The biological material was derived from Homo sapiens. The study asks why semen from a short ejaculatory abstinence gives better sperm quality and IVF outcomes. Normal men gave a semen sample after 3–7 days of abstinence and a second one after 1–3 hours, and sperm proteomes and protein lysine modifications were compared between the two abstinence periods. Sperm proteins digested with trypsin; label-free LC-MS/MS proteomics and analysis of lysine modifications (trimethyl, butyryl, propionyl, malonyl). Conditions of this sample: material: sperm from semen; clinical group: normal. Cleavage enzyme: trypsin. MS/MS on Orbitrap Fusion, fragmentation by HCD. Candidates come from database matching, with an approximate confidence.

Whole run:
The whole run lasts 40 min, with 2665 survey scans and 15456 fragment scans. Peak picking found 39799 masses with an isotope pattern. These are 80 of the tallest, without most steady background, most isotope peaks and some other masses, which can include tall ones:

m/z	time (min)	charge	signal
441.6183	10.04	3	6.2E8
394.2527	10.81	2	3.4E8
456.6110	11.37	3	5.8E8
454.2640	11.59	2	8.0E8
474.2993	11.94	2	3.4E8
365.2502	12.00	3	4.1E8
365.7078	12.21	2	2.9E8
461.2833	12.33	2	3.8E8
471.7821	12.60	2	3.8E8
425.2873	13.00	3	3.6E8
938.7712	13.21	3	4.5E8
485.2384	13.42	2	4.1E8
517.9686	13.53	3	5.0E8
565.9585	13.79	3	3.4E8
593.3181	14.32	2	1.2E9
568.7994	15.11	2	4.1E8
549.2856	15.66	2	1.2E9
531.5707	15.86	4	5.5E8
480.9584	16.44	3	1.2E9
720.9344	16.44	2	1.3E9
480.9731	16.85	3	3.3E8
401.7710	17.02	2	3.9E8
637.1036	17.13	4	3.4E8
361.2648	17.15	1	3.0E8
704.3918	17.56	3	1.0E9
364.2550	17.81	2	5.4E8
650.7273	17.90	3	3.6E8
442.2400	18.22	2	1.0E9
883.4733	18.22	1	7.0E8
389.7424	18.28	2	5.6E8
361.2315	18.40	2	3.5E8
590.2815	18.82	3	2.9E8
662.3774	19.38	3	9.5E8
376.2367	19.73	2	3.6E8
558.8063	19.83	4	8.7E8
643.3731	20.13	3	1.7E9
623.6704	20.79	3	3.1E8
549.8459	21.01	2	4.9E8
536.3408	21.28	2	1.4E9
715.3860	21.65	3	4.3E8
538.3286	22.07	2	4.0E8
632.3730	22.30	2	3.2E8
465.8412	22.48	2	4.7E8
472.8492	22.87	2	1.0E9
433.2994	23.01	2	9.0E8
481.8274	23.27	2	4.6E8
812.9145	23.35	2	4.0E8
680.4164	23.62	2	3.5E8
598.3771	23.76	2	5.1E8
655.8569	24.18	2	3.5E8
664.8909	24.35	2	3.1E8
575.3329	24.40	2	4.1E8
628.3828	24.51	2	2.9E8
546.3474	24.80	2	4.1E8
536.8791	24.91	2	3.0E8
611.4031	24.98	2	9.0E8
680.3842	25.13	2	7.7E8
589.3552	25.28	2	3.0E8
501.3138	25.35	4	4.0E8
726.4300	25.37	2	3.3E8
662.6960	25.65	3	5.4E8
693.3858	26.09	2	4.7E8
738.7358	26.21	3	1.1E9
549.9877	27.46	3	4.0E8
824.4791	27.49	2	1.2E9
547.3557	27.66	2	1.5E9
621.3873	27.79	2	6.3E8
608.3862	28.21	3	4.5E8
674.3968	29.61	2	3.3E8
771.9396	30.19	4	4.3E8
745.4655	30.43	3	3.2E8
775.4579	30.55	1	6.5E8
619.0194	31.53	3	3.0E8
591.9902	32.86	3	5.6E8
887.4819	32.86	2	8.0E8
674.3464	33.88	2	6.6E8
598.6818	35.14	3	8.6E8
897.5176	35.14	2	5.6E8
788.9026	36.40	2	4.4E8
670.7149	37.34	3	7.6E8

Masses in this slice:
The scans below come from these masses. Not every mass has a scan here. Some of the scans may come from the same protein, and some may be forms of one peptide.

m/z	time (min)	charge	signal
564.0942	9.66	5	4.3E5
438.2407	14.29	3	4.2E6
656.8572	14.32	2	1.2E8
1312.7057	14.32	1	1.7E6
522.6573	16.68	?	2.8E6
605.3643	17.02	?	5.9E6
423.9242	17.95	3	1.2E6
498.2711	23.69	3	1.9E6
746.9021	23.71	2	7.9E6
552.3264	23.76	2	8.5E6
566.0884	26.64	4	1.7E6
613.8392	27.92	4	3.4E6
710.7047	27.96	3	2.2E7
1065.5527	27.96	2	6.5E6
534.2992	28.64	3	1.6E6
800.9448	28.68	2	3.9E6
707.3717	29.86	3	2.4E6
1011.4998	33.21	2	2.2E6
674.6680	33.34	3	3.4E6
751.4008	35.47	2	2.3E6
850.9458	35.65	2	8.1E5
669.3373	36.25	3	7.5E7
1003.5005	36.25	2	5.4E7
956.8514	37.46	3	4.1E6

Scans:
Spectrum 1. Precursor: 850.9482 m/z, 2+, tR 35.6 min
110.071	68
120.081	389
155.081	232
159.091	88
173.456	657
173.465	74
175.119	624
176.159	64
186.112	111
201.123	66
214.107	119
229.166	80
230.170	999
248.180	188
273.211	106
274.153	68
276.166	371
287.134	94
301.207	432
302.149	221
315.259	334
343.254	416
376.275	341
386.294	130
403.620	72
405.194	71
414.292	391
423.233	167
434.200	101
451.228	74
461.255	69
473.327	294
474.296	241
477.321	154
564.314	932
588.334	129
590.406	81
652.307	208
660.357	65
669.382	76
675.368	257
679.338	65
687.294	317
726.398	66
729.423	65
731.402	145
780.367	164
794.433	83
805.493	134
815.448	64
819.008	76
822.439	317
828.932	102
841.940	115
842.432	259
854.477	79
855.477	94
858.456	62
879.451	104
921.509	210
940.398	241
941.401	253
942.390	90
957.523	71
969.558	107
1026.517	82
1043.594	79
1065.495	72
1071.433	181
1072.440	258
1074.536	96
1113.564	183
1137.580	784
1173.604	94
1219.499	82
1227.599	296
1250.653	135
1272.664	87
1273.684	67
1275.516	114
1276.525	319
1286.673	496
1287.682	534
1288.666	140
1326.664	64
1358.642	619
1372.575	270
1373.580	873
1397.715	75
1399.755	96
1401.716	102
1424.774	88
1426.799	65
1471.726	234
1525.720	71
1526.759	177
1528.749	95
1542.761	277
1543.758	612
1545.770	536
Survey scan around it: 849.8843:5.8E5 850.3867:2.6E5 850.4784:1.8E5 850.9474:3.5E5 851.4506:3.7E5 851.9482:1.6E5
Top hit: (tmt)-IMNSFVTDIFER
Confidence in the match: 0.99
Close rivals: -
Peak identities: 120.081 imm F, 175.119 y1, 230.170 intact tag, 287.134 y2-NH3, 315.259 a1, 343.254 b1, 434.200 y3-NH3, 451.228 y3, 474.296 b2, 564.314 y4, 588.334 b3, 675.368 b4, 679.338 y5, 822.439 b5, 841.940 precursor-H2O++, 842.432 precursor-NH3++, 879.451 y7, 921.509 b6, 1026.517 y8, 1113.564 y9, 1137.580 b8, 1227.599 y10, 1250.653 b9, 1358.642 y11, 1397.715 b10, 1526.759 b11

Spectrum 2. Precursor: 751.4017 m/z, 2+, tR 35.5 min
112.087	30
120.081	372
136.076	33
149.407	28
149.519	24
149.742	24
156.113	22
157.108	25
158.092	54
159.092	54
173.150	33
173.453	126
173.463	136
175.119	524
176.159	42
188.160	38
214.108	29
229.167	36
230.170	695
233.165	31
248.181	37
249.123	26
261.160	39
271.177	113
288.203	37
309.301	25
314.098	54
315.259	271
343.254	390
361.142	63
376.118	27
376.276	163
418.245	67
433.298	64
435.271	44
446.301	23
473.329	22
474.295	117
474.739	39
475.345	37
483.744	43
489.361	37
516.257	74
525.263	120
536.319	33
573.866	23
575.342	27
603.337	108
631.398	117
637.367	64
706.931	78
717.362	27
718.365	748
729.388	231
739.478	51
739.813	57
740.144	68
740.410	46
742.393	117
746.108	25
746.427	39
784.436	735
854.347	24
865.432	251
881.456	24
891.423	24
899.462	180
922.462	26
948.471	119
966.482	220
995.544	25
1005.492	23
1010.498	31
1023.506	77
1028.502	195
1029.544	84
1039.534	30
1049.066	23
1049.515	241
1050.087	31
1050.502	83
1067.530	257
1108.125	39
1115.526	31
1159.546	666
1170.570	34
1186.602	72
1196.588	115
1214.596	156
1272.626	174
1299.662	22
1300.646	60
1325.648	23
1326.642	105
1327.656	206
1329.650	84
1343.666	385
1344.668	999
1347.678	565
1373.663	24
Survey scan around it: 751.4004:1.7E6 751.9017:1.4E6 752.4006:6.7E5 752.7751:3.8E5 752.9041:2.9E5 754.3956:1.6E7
Top hit: (tmt)-IMEDFTTFLR
Confidence in the match: 0.99
Close rivals: -
Peak identities: 112.087 imm R-NH3, 120.081 imm F, 157.108 y1-H2O, 158.092 y1-NH3, 175.119 y1, 230.170 intact tag, 233.165 internal-FL-CO, 249.123 internal-FT, 261.160 internal-FL, 271.177 y2-NH3, 288.203 y2, 315.259 a1, 343.254 b1, 376.118 internal-MED, 418.245 y3-NH3, 435.271 y3, 446.301 a2, 474.295 b2, 536.319 y4, 575.342 a3, 603.337 b3, 637.367 y5, 718.365 b4, 742.393 precursor-H2O++, 784.436 y6, 865.432 b5, 881.456 y7-H2O, 899.462 y7, 948.471 b6-H2O, 966.482 b6, 1010.498 y8-H2O, 1028.502 y8, 1039.534 a7, 1049.515 b7-H2O, 1067.530 b7, 1159.546 y9, 1186.602 a8, 1196.588 b8-H2O, 1214.596 b8

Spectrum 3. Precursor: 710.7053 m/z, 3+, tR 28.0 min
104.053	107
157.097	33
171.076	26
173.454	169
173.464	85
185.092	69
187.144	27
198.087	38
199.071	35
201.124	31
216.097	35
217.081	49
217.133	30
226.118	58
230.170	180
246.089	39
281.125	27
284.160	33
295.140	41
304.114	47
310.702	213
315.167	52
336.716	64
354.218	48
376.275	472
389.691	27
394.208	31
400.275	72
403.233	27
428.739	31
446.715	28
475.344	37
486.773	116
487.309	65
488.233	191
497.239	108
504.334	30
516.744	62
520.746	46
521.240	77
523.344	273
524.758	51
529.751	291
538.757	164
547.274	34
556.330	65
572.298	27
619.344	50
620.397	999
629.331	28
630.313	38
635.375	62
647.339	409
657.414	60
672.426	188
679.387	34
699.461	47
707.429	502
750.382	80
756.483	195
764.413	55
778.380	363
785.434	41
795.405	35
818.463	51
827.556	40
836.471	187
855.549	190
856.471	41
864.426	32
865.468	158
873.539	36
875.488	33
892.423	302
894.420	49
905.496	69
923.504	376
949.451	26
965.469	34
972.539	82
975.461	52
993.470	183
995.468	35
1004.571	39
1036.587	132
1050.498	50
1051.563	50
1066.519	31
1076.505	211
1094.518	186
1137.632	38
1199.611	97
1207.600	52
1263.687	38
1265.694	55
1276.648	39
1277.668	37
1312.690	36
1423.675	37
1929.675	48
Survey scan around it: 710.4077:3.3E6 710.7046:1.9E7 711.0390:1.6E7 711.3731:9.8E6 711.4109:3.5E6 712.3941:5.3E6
Top hit: (tmt)-GISC(cam)MNTTLSESPFK(tmt)
Confidence in the match: 0.99
Close rivals: -
Peak identities: 104.053 imm M, 157.097 internal-SP-CO, 185.092 internal-SP, 198.087 internal-NT-H2O, 199.071 internal-SE-H2O, 201.124 internal-IS, 216.097 internal-NT, 217.081 internal-SE, 230.170 intact tag, 246.089 internal-MN, 304.114 internal-SES, 310.702 y3++, 354.218 y4++, 376.275 y1, 400.275 b2, 487.309 b3, 523.344 y2, 619.344 a4, 620.397 y3, 629.331 b4-H2O, 647.339 b4, 707.429 y4, 750.382 a5, 778.380 b5, 818.463 y5-H2O, 836.471 y5, 864.426 a6, 892.423 b6, 905.496 y6-H2O, 923.504 y6, 965.469 a7, 975.461 b7-H2O, 993.470 b7, 1036.587 y7, 1066.519 a8, 1076.505 b8-H2O, 1094.518 b8, 1137.632 y8, 1207.600 b9, 1423.675 b11
Probably co-isolated: (tmt)-AITIAGVPQSVTEC(cam)VK(tmt)/3 at m/z 711.08, with 475.344 y2, 635.375 y3, 699.461 b5, 756.483 b6, 764.413 y4, 855.549 b7, 865.468 y5, 1051.563 y7

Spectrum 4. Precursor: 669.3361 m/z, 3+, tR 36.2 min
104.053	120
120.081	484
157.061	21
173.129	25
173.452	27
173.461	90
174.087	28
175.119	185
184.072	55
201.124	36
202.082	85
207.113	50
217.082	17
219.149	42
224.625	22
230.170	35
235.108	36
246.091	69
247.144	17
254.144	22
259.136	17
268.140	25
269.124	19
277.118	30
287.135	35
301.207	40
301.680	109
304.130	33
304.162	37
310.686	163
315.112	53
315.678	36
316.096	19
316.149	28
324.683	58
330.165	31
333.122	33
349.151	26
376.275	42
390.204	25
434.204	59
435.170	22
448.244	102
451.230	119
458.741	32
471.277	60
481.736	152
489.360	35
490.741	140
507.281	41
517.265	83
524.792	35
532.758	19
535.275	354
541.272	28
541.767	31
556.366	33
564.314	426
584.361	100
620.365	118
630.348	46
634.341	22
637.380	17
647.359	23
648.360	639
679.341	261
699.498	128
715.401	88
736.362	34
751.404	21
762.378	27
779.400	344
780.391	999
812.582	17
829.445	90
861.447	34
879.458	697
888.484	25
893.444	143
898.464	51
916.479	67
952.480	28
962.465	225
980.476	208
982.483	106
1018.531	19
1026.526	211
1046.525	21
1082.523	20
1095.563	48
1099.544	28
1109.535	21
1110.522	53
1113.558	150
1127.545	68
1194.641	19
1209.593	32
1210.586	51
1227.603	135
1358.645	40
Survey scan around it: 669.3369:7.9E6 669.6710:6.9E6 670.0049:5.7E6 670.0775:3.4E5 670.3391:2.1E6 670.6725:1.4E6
Against scan 1, the neutral mass is about 305.10 Da heavier. Shared peaks include scan 1's y3, y4, y5, y7, y8, y9, y10 and y11. Moved by the same mass: scan 1's b1 to 648.360 (b4 here), b2 to 779.400 (b5 here), b3 to 893.444 (b6 here), b4 to 980.476 (b7 here), b5 to 1127.545 (b8 here).
Top hit: (tmt)-AM(ox)SIMNSFVTDIFER
Confidence in the match: 0.99
Close rivals: -
Peak identities: 104.053 imm M, 120.081 imm F, 173.129 internal-SI-CO, 174.087 internal-NS-CO, 175.119 y1, 184.072 internal-NS-H2O, 201.124 internal-SI, 202.082 internal-NS, 207.113 internal-SF-CO, 217.082 internal-TD, 219.149 internal-FV-CO, 230.170 intact tag, 235.108 internal-SF, 246.091 internal-MN, 247.144 internal-FV, 277.118 internal-FE, 287.135 y2-NH3, 301.207 b1, 304.162 y2, 315.112 internal-MNS-H2O, 316.149 internal-VTD, 330.165 internal-TDI, 333.122 internal-MNS, 349.151 internal-NSF, 390.204 internal-IFE, 434.204 y3-NH3, 448.244 b2, 451.230 y3, 471.277 b3-CH4SO, 507.281 a3, 517.265 b3-H2O, 535.275 b3, 564.314 y4, 584.361 b4-CH4SO, 620.365 a4, 630.348 b4-H2O, 648.360 b4, 679.341 y5, 715.401 b5-CH4SO, 736.362 y12++, 751.404 a5, 762.378 y6-H2O, 779.400 b5, 780.391 y6, 829.445 b6-CH4SO, 861.447 y7-H2O, 879.458 y7, 893.444 b6, 916.479 b7-CH4SO, 952.480 a7, 962.465 b7-H2O, 980.476 b7, 1026.526 y8, 1099.544 a8, 1109.535 b8-H2O, 1110.522 b8-NH3, 1113.558 y9, 1127.545 b8, 1209.593 b9-NH3, 1210.586 y10-NH3, 1227.603 y10, 1358.645 y11

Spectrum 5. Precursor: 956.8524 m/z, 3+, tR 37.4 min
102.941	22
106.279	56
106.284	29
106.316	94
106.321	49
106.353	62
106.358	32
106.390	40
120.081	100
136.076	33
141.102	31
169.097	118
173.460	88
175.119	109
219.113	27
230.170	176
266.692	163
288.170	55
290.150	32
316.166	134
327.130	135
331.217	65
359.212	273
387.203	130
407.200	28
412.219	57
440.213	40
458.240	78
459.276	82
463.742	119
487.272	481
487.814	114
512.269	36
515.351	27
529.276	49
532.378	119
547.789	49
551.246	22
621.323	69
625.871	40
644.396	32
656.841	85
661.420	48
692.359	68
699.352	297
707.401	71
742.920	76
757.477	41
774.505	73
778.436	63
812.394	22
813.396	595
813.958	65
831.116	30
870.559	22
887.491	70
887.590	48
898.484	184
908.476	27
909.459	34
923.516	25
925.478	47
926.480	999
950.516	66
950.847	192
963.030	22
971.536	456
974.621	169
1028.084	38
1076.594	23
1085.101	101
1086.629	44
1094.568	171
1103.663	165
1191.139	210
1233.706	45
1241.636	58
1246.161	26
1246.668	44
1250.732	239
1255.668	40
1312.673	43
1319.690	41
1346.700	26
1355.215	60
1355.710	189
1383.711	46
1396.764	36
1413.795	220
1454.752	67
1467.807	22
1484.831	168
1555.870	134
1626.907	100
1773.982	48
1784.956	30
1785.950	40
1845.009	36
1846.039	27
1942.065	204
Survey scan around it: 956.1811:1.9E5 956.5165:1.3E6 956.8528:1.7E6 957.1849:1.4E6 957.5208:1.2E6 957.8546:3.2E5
Top hit: (tmt)-EQPDNIPAFAAAYFESLLEK(tmt)R at M+1
Confidence in the match: 0.99
Close rivals: -
Peak identities: 120.081 imm F, 136.076 imm Y, 141.102 internal-PA-CO, 169.097 internal-PA, 175.119 y1, 219.113 internal-AF, 230.170 intact tag, 266.692 y2++, 290.150 internal-AFA, 316.166 internal-PAF, 327.130 internal-PDN, 331.217 y3++, 359.212 b1, 387.203 internal-PAFA, 440.213 internal-PDNI, 458.240 internal-PAFAA, 459.276 a2, 487.272 b2, 487.814 y6++, 515.351 y2-NH3, 529.276 internal-PAFAAA, 532.378 y2, 625.871 y8++, 644.396 y3-NH3, 661.420 y3, 699.352 b4, 707.401 y9++, 742.920 y10++, 757.477 y4-NH3, 774.505 y4, 778.436 y11++, 813.396 b5, 813.958 y12++, 870.559 y5-NH3, 887.491 y13++, 887.590 y5, 898.484 a6, 908.476 b6-H2O, 909.459 b6-NH3, 926.480 b6, 950.516 precursor-H2O+++, 950.847 precursor-NH3+++, 963.030 y15-NH3++, 971.536 y15++, 974.621 y6, 1028.084 y16++, 1076.594 y17-NH3++, 1085.101 y17++, 1086.629 y7-NH3, 1094.568 b8, 1103.663 y7, 1191.139 y19++, 1233.706 y8-NH3, 1241.636 b9, 1246.161 y20-H2O++, 1246.668 y20-H2O++ 13C, 1250.732 y8, 1312.673 b10, 1355.710 a11, 1383.711 b11, 1396.764 y9-NH3, 1413.795 y9, 1454.752 b12, 1467.807 y10-NH3, 1484.831 y10, 1555.870 y11, 1626.907 y12, 1773.982 y13, 1845.009 y14, 1942.065 y15

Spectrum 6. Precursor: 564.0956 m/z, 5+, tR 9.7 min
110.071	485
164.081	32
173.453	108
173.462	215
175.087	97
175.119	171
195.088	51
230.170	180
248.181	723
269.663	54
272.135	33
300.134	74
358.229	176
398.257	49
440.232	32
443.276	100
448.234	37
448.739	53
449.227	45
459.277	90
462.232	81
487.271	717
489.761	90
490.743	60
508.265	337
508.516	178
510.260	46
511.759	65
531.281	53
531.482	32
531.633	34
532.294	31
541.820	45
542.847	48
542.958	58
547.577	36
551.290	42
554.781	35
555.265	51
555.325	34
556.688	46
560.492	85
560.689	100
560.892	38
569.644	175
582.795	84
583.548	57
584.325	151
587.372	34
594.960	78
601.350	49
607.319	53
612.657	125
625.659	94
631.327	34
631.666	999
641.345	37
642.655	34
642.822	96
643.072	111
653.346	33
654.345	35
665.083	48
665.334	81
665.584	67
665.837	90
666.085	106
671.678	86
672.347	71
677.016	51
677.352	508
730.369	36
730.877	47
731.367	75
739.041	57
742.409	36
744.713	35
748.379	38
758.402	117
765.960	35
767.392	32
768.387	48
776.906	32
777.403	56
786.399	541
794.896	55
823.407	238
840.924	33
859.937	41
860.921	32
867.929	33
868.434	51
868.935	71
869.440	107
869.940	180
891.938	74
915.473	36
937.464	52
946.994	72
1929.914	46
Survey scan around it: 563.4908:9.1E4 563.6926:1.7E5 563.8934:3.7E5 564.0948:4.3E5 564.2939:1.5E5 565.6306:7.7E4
Top hit: no confident match

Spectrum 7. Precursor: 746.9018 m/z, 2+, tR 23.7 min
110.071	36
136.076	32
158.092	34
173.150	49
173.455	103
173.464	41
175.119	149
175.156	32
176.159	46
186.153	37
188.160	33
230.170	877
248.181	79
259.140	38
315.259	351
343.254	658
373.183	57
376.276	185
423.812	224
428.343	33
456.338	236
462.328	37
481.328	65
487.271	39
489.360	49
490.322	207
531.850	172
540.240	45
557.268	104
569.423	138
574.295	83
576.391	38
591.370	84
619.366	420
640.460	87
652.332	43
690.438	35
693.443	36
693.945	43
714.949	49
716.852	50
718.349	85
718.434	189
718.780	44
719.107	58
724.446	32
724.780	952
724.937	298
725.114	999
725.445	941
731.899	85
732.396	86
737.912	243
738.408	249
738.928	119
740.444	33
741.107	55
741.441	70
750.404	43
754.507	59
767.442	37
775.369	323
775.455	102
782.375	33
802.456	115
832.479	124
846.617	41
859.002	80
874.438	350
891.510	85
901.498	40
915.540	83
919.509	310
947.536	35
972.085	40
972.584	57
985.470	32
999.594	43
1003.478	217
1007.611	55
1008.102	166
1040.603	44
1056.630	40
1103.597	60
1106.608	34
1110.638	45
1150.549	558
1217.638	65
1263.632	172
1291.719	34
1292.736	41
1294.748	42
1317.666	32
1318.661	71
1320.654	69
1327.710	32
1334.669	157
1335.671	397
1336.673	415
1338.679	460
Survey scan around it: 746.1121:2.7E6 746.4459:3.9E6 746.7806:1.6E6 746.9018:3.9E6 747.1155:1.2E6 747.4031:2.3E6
Top hit: (tmt)-LFEVGGSPSNTR
Confidence in the match: 0.99
Close rivals: -
Peak identities: 158.092 y1-NH3, 175.119 y1, 230.170 intact tag, 259.140 y2-NH3, 315.259 a1, 343.254 b1, 373.183 y3-NH3, 462.328 a2, 490.322 b2, 557.268 y5-NH3, 574.295 y5, 591.370 a3, 619.366 b3, 690.438 a4, 718.349 y7, 718.434 b4, 775.369 y8, 775.455 b5, 832.479 b6, 874.438 y9, 891.510 a7, 901.498 b7-H2O, 919.509 b7, 985.470 y10-H2O, 1003.478 y10, 1103.597 b9, 1150.549 y11, 1217.638 b10

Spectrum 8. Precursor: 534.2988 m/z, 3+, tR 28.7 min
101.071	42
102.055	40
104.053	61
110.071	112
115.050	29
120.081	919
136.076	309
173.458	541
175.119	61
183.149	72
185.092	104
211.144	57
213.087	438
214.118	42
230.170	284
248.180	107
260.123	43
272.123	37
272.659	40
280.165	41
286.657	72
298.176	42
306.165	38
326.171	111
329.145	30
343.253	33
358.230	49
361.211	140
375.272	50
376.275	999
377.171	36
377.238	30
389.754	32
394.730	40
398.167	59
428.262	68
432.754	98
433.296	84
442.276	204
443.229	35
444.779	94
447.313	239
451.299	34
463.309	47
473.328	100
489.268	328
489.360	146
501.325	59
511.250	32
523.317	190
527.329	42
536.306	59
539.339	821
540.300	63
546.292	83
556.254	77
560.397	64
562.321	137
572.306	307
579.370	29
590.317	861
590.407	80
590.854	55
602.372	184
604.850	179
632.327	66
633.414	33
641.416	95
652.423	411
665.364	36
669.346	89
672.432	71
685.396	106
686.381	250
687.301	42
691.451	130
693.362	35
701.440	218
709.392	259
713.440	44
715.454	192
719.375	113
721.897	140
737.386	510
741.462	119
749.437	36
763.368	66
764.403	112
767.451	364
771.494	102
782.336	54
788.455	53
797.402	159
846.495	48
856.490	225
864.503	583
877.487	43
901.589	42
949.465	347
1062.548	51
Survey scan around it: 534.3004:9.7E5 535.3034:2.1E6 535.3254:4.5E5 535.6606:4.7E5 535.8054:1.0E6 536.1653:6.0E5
Top hit: (tmt)-MQTFPDLYK(tmt)
Confidence in the match: 0.99
Close rivals: -
Peak identities: 101.071 imm Q, 104.053 imm M, 120.081 imm F, 136.076 imm Y, 185.092 internal-PD-CO, 213.087 internal-PD, 230.170 intact tag, 326.171 internal-PDL, 361.211 b1, 376.275 y1, 432.754 y5++, 489.268 b2, 539.339 y2, 562.321 a3, 572.306 b3-H2O, 590.317 b3, 652.423 y3, 709.392 a4, 719.375 b4-H2O, 737.386 b4, 749.437 y4-H2O, 767.451 y4, 846.495 y5-H2O, 864.503 y5, 949.465 b6, 1062.548 b7

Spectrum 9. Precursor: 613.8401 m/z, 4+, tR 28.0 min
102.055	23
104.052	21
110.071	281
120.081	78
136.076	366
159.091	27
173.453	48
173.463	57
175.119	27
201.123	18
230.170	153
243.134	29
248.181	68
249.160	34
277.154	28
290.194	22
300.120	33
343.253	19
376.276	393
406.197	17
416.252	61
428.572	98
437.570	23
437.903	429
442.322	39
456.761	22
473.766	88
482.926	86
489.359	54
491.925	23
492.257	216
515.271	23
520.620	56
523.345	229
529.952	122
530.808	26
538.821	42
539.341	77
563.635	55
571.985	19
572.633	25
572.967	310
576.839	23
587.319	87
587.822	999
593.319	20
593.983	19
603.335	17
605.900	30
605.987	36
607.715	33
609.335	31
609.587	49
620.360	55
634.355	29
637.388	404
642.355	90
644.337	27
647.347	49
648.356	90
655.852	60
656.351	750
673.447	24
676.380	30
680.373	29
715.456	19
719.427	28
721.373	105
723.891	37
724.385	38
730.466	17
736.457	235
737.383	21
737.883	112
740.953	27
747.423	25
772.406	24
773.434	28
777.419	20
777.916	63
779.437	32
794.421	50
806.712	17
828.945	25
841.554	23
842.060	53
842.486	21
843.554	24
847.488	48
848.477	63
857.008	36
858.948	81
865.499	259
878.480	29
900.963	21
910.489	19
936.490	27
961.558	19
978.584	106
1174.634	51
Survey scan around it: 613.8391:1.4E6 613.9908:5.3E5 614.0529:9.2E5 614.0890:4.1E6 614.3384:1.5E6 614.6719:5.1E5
Top hit: (tmt)-EK(tmt)DDIDHYLEVNFK(tmt)
Confidence in the match: 0.99
Close rivals: -
Peak identities: 102.055 imm E, 110.071 imm H, 120.081 imm F, 136.076 imm Y, 230.170 intact tag, 243.134 internal-LE, 249.160 internal-YL-CO, 277.154 internal-YL, 376.276 y1, 406.197 internal-YLE, 416.252 b3++, 437.903 b7+++, 473.766 b4++, 492.257 b8+++, 523.345 y2, 529.952 b9+++, 572.967 b10+++, 587.822 b6++, 605.987 b11+++, 609.335 precursor-H2O++++, 609.587 precursor-NH3++++, 620.360 y3-NH3, 637.388 y3, 647.347 b7-H2O++, 656.351 b7++, 719.427 y4-NH3, 736.457 y4, 737.883 b8++, 794.421 b9++, 847.488 y5-H2O, 848.477 y5-NH3, 858.948 b10++, 865.499 y5, 961.558 y6-NH3, 978.584 y6, 1174.634 b6

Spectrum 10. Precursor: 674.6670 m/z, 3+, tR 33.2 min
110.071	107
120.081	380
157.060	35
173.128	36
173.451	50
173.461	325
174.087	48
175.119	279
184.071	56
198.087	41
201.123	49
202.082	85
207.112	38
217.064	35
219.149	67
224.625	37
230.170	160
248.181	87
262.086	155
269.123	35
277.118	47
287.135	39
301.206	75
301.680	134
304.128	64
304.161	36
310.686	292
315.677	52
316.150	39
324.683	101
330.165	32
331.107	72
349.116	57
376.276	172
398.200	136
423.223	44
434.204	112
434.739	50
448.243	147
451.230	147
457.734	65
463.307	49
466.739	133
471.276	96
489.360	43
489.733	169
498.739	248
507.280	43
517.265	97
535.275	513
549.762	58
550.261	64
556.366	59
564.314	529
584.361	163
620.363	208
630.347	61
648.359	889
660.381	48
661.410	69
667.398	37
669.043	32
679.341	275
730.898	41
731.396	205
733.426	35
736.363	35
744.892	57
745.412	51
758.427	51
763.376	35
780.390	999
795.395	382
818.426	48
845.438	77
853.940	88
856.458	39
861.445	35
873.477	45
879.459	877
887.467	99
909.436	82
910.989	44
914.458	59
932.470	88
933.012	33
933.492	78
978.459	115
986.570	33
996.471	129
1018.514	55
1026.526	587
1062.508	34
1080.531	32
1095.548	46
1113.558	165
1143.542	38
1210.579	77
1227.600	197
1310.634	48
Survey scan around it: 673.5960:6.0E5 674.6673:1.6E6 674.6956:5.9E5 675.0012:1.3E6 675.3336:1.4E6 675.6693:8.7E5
Against scan 4, the neutral mass is about 15.99 Da heavier. The peaks in common include scan 4's y3, y4, y5, y6, y7, y8, y9 and y10. Shifted by that mass: scan 4's b5 to 795.395, b6 to 909.436, b7 to 996.471, b8 to 1143.542.
Top hit: (tmt)-AM(ox)SIM(ox)NSFVTDIFER
Confidence in the match: 0.99
Close rivals: -
Peak identities: 120.081 imm F, 173.128 internal-SI-CO, 174.087 internal-NS-CO, 175.119 y1, 184.071 internal-NS-H2O, 201.123 internal-SI, 202.082 internal-NS, 230.170 intact tag, 262.086 internal-M(ox)N, 277.118 internal-FE, 287.135 y2-NH3, 301.206 b1, 304.161 y2, 316.150 internal-VTD, 330.165 internal-TDI, 331.107 internal-M(ox)NS-H2O, 349.116 internal-M(ox)NS, 434.204 y3-NH3, 448.243 b2, 451.230 y3, 471.276 b3-CH4SO, 507.280 a3, 517.265 b3-H2O, 535.275 b3, 564.314 y4, 584.361 b4-CH4SO, 620.363 a4, 630.347 b4-H2O, 648.359 b4, 679.341 y5, 731.396 b5-CH4SO, 780.390 y6, 795.395 b5, 845.438 b6-CH4SO, 861.445 y7-H2O, 879.459 y7, 909.436 b6, 932.470 b7-CH4SO, 978.459 b7-H2O, 996.471 b7, 1026.526 y8, 1095.548 y9-H2O, 1113.558 y9, 1143.542 b8, 1210.579 y10-NH3, 1227.600 y10, 1310.634 y11-CH4SO

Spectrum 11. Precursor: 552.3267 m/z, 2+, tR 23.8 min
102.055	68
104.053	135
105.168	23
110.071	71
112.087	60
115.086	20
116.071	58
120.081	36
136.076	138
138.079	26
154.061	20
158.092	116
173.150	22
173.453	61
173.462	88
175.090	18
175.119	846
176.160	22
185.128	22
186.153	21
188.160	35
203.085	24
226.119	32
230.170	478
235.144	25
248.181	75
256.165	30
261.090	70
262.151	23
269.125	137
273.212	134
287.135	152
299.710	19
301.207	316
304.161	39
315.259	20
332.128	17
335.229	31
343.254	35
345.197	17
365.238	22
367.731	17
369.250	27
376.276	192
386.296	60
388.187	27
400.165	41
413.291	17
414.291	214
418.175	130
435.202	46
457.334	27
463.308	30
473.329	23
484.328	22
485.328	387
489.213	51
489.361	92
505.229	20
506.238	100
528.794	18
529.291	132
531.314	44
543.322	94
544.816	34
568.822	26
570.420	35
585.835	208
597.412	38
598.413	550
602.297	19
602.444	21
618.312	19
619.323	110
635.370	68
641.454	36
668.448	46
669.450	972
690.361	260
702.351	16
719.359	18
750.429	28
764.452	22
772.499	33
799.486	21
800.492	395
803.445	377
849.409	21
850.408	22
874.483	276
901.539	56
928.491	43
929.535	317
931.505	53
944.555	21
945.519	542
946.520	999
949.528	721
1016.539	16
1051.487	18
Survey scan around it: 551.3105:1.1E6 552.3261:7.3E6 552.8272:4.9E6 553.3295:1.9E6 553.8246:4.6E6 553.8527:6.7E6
Top hit: (tmt)-ALALAMER
Confidence in the match: 0.99
Close rivals: -
Peak identities: 102.055 imm E, 104.053 imm M, 112.087 imm R-NH3, 158.092 y1-NH3, 175.090 internal-AM-CO, 175.119 y1, 185.128 internal-LA, 203.085 internal-AM, 230.170 intact tag, 256.165 internal-ALA, 261.090 internal-ME, 273.212 a1, 287.135 y2-NH3, 301.207 b1, 304.161 y2, 332.128 internal-AME, 369.250 internal-LALA, 386.296 a2, 414.291 b2, 418.175 y3-NH3, 435.202 y3, 457.334 a3, 485.328 b3, 489.213 y4-NH3, 506.238 y4, 543.322 precursor-H2O++, 570.420 a4, 598.413 b4, 602.297 y5-NH3, 619.323 y5, 641.454 a5, 669.450 b5, 690.361 y6, 772.499 a6, 800.492 b6, 803.445 y7, 901.539 a7, 929.535 b7

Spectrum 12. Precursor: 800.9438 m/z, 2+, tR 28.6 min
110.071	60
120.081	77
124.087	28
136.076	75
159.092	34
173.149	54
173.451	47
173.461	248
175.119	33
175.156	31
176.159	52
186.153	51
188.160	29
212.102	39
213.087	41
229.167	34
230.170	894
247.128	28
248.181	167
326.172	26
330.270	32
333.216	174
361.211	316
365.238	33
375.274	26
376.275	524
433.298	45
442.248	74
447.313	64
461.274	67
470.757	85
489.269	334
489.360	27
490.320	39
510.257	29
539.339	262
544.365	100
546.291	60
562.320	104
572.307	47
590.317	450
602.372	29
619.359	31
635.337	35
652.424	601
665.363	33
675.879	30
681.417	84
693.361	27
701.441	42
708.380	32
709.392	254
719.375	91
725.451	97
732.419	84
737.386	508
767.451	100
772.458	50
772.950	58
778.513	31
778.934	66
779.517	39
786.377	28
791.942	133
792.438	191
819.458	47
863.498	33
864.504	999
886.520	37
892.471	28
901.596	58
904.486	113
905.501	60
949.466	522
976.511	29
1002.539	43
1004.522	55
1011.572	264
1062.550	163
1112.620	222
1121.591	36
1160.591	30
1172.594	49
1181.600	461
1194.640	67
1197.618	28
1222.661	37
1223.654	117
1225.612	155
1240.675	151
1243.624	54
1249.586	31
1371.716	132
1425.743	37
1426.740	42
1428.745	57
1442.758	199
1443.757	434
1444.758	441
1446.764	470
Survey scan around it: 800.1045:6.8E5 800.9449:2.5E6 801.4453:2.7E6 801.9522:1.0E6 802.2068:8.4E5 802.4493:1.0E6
Same neutral mass as scan 8, in a different charge state and at about the same time. Recurring here: scan 8's b4, b6, b7, y1, y2, y3, y4 and y5.
Top hit: (tmt)-MQTFPDLYK(tmt)
Confidence in the match: 0.99
Close rivals: -
Peak identities: 120.081 imm F, 136.076 imm Y, 213.087 internal-PD, 230.170 intact tag, 326.172 internal-PDL, 333.216 a1, 361.211 b1, 376.275 y1, 461.274 a2, 489.269 b2, 539.339 y2, 562.320 a3, 572.307 b3-H2O, 590.317 b3, 652.424 y3, 709.392 a4, 719.375 b4-H2O, 737.386 b4, 767.451 y4, 791.942 precursor-H2O++, 792.438 precursor-NH3++, 864.504 y5, 949.466 b6, 1011.572 y6, 1062.550 b7, 1112.620 y7, 1197.618 a8, 1222.661 y8-H2O, 1223.654 y8-NH3, 1225.612 b8, 1240.675 y8

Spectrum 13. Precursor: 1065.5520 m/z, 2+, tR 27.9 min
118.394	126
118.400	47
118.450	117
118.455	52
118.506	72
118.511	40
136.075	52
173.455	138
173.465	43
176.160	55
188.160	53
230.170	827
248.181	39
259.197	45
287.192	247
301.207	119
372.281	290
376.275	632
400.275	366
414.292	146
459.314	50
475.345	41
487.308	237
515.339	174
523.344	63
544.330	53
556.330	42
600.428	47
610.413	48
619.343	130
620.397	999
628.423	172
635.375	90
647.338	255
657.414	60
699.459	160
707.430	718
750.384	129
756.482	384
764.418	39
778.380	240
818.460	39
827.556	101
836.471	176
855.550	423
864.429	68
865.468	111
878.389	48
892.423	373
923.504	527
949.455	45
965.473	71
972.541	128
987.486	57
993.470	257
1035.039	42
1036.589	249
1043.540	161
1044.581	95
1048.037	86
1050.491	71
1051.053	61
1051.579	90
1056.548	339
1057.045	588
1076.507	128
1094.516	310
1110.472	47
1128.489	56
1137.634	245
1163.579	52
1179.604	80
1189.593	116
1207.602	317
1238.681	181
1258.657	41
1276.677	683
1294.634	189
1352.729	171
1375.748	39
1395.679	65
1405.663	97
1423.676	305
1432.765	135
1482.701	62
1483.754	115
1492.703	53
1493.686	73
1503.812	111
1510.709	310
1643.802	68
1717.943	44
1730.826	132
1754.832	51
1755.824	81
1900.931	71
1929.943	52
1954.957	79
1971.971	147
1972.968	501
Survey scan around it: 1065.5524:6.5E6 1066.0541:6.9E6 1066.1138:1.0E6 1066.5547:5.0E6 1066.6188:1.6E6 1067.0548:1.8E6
Same neutral mass as scan 3, in a different charge state and at about the same time. Shared peaks include scan 3's y1, y2, y3, y4, y5, y6, y7 and y8.
Top hit: (tmt)-GISC(cam)MNTTLSESPFK(tmt)
Confidence in the match: 0.99
Close rivals: -
Peak identities: 230.170 intact tag, 259.197 a1, 287.192 b1, 372.281 a2, 376.275 y1, 400.275 b2, 459.314 a3, 487.308 b3, 523.344 y2, 619.343 a4, 620.397 y3, 647.338 b4, 707.430 y4, 750.384 a5, 778.380 b5, 818.460 y5-H2O, 836.471 y5, 864.429 a6, 892.423 b6, 923.504 y6, 965.473 a7, 993.470 b7, 1036.589 y7, 1056.548 precursor-H2O++, 1057.045 precursor-NH3++, 1076.507 b8-H2O, 1094.516 b8, 1137.634 y8, 1179.604 a9, 1189.593 b9-H2O, 1207.602 b9, 1238.681 y9, 1294.634 b10, 1352.729 y10, 1395.679 a11, 1405.663 b11-H2O, 1423.676 b11, 1492.703 b12-H2O, 1493.686 b12-NH3, 1510.709 b12, 1643.802 y12, 1730.826 y13, 1754.832 b14, 1755.824 b14 13C
Probably co-isolated: (tmt)-AITIAGVPQSVTEC(cam)VK(tmt)/2 at m/z 1066.12, with 414.292 b2, 475.345 y2, 515.339 b3, 628.423 b4, 635.375 y3, 699.459 b5, 756.482 b6, 764.418 y4, 855.550 b7, 865.468 y5, 1276.677 y9, 1375.748 y10, 1432.765 y11, 1503.812 y12, 1717.943 y14

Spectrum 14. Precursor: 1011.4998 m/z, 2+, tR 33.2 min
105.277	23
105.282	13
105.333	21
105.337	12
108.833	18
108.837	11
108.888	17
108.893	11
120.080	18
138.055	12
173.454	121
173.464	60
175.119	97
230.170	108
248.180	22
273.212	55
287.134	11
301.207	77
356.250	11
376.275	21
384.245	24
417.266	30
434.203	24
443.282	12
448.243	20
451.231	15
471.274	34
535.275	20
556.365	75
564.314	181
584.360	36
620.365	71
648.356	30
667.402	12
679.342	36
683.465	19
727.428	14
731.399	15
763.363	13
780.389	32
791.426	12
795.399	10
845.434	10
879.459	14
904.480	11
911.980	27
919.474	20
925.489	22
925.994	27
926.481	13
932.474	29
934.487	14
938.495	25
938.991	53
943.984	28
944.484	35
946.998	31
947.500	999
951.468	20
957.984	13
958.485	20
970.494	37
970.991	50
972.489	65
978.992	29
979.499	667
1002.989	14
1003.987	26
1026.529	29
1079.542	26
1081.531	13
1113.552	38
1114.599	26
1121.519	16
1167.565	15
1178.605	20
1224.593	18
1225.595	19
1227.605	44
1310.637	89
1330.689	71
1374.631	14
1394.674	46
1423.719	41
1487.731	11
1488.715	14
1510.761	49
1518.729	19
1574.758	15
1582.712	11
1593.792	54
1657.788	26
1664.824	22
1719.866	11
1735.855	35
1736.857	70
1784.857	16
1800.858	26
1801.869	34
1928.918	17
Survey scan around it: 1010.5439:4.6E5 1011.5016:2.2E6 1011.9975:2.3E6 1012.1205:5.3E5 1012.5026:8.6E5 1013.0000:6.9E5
Same neutral mass as scan 10, in a different charge state and at about the same time. Shared peaks include scan 10's y3, y4, y5, y6, y7, y8, y9 and y10.
Top hit: (tmt)-AM(ox)SIM(ox)NSFVTDIFER
Confidence in the match: 0.99
Close rivals: -
Peak identities: 120.080 imm F, 175.119 y1, 230.170 intact tag, 273.212 a1, 287.134 y2-NH3, 301.207 b1, 384.245 b2-CH4SO, 434.203 y3-NH3, 448.243 b2, 451.231 y3, 471.274 b3-CH4SO, 535.275 b3, 564.314 y4, 584.360 b4-CH4SO, 620.365 a4, 648.356 b4, 679.342 y5, 731.399 b5-CH4SO, 763.363 y6-NH3, 780.389 y6, 795.399 b5, 845.434 b6-CH4SO, 879.459 y7, 932.474 b7-CH4SO, 979.499 precursor-CH4SO++, 1002.989 precursor-NH3++, 1026.529 y8, 1079.542 b8-CH4SO, 1113.552 y9, 1178.605 b9-CH4SO, 1224.593 b9-H2O, 1225.595 b9-NH3, 1227.605 y10, 1310.637 y11-CH4SO, 1374.631 y11, 1423.719 y12-CH4SO, 1487.731 y12, 1510.761 y13-CH4SO, 1574.758 y13, 1657.788 y14-CH4SO

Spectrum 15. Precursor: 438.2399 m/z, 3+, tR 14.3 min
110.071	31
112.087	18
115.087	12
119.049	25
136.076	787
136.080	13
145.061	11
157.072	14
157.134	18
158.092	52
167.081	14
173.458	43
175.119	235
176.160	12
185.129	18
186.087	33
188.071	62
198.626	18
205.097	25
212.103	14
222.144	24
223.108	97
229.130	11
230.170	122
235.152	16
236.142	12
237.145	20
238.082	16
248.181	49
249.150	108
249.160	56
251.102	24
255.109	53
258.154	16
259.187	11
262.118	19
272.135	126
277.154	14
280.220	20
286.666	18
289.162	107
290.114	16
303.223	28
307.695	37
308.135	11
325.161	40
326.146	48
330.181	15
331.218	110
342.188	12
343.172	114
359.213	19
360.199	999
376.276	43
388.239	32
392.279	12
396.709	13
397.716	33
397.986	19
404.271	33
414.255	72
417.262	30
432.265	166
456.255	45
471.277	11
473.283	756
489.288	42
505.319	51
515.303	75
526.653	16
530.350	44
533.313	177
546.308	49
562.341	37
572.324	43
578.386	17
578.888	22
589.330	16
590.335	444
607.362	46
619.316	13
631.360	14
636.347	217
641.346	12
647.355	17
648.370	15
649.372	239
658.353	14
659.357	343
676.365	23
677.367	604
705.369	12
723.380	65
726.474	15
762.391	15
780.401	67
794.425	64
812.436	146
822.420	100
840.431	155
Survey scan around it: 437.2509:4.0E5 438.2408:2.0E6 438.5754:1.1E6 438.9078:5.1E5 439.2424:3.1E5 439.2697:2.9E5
Top hit: (tmt)-TTTGSYIANR
Confidence in the match: 0.99
Close rivals: -
Peak identities: 112.087 imm R-NH3, 136.076 imm Y, 145.061 internal-GS, 157.134 internal-IA-CO, 158.092 y1-NH3, 175.119 y1, 185.129 internal-IA, 186.087 internal-AN, 223.108 internal-SY-CO, 230.170 intact tag, 237.145 y4++, 249.160 internal-YI-CO, 251.102 internal-SY, 272.135 y2-NH3, 277.154 internal-YI, 289.162 y2, 303.223 a1, 331.218 b1, 342.188 y3-H2O, 343.172 y3-NH3, 360.199 y3, 404.271 a2, 414.255 b2-H2O, 432.265 b2, 456.255 y4-NH3, 473.283 y4, 505.319 a3, 515.303 b3-H2O, 533.313 b3, 562.341 a4, 572.324 b4-H2O, 590.335 b4, 619.316 y5-NH3, 636.347 y5, 649.372 a5, 659.357 b5-H2O, 677.367 b5, 705.369 y6-H2O, 723.380 y6, 762.391 y7-H2O, 780.401 y7, 812.436 a6, 822.420 b6-H2O, 840.431 b6

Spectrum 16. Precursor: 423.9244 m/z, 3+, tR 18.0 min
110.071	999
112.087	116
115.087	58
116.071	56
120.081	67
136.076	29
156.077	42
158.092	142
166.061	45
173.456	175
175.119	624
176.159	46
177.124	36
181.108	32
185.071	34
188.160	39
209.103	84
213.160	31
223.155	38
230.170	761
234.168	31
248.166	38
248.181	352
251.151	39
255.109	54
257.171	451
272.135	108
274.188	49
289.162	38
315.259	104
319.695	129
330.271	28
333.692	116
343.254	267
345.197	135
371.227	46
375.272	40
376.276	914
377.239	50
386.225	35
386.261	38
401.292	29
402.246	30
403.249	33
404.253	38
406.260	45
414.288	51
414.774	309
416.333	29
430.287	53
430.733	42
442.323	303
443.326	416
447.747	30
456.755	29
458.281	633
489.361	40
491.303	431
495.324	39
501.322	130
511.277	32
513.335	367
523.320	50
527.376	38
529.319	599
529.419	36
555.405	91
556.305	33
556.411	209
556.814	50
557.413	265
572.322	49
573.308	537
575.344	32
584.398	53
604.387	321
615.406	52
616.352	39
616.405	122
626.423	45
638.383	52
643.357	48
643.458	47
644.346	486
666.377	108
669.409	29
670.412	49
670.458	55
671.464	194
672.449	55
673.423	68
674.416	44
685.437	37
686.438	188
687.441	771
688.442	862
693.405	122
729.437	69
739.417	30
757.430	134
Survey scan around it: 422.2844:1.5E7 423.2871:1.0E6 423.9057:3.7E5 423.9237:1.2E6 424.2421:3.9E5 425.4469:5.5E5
Top hit: (tmt)-ALDDLHK(tmt)
Confidence in the match: 0.95
Close rivals: -
Peak identities: 110.071 imm H, 230.170 intact tag, 257.171 y2++, 371.227 y4++, 376.276 y1, 414.288 b2, 447.747 b6++, 495.324 y2-H2O, 501.322 a3, 513.335 y2, 529.319 b3, 616.352 a4, 626.423 y3, 644.346 b4, 729.437 a5, 739.417 b5-H2O, 757.430 b5

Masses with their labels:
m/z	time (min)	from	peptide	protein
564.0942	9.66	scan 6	not assigned	-
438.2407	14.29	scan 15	(tmt)-TTTGSYIANR	PSMB6
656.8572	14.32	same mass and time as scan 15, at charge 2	(tmt)-TTTGSYIANR	PSMB6
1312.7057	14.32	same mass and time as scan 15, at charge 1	(tmt)-TTTGSYIANR	PSMB6
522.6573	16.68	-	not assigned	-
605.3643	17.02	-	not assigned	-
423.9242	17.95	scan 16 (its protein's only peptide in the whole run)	(tmt)-ALDDLHK(tmt)	JUNB (rests on one peptide)
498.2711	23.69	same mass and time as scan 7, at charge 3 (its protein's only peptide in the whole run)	(tmt)-LFEVGGSPSNTR	PPP3CC (rests on one peptide)
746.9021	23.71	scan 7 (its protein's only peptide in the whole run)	(tmt)-LFEVGGSPSNTR	PPP3CC (rests on one peptide)
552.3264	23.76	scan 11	(tmt)-ALALAMER	PSMB6
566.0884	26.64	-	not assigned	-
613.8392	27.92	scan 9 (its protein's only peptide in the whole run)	(tmt)-EK(tmt)DDIDHYLEVNFK(tmt)	TTC29 (rests on one peptide)
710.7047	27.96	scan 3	(tmt)-GISC(cam)MNTTLSESPFK(tmt)	PPA1
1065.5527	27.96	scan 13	(tmt)-GISC(cam)MNTTLSESPFK(tmt)	PPA1
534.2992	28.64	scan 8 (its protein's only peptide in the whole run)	(tmt)-MQTFPDLYK(tmt)	SLC25A2 (rests on one peptide)
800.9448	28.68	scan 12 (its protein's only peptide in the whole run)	(tmt)-MQTFPDLYK(tmt)	SLC25A2 (rests on one peptide)
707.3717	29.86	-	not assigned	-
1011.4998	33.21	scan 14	(tmt)-AM(ox)SIM(ox)NSFVTDIFER	H2BC1
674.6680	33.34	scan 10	(tmt)-AM(ox)SIM(ox)NSFVTDIFER	H2BC1
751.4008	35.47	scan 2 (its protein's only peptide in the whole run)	(tmt)-IMEDFTTFLR	DDX60 (rests on one peptide)
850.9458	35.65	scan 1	(tmt)-IMNSFVTDIFER	H2BC1
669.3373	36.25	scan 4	(tmt)-AM(ox)SIMNSFVTDIFER	H2BC1
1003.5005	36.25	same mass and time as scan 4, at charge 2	(tmt)-AM(ox)SIMNSFVTDIFER	H2BC1
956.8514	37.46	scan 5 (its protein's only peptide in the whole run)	(tmt)-EQPDNIPAFAAAYFESLLEK(tmt)R at M+1	SPA17 (rests on one peptide)

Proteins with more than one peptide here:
- Scans 1, 4, 10 and 14: 2 peptides of Histone H2B type 1-A (H2BC1, Q96A08). These scans cover residues 60-74 of its 127 residues.
- Scans 11 and 15: 2 peptides of Proteasome subunit beta type-6 (PSMB6, P28072). These scans cover residues 54-63 and 193-200 of its 239 residues.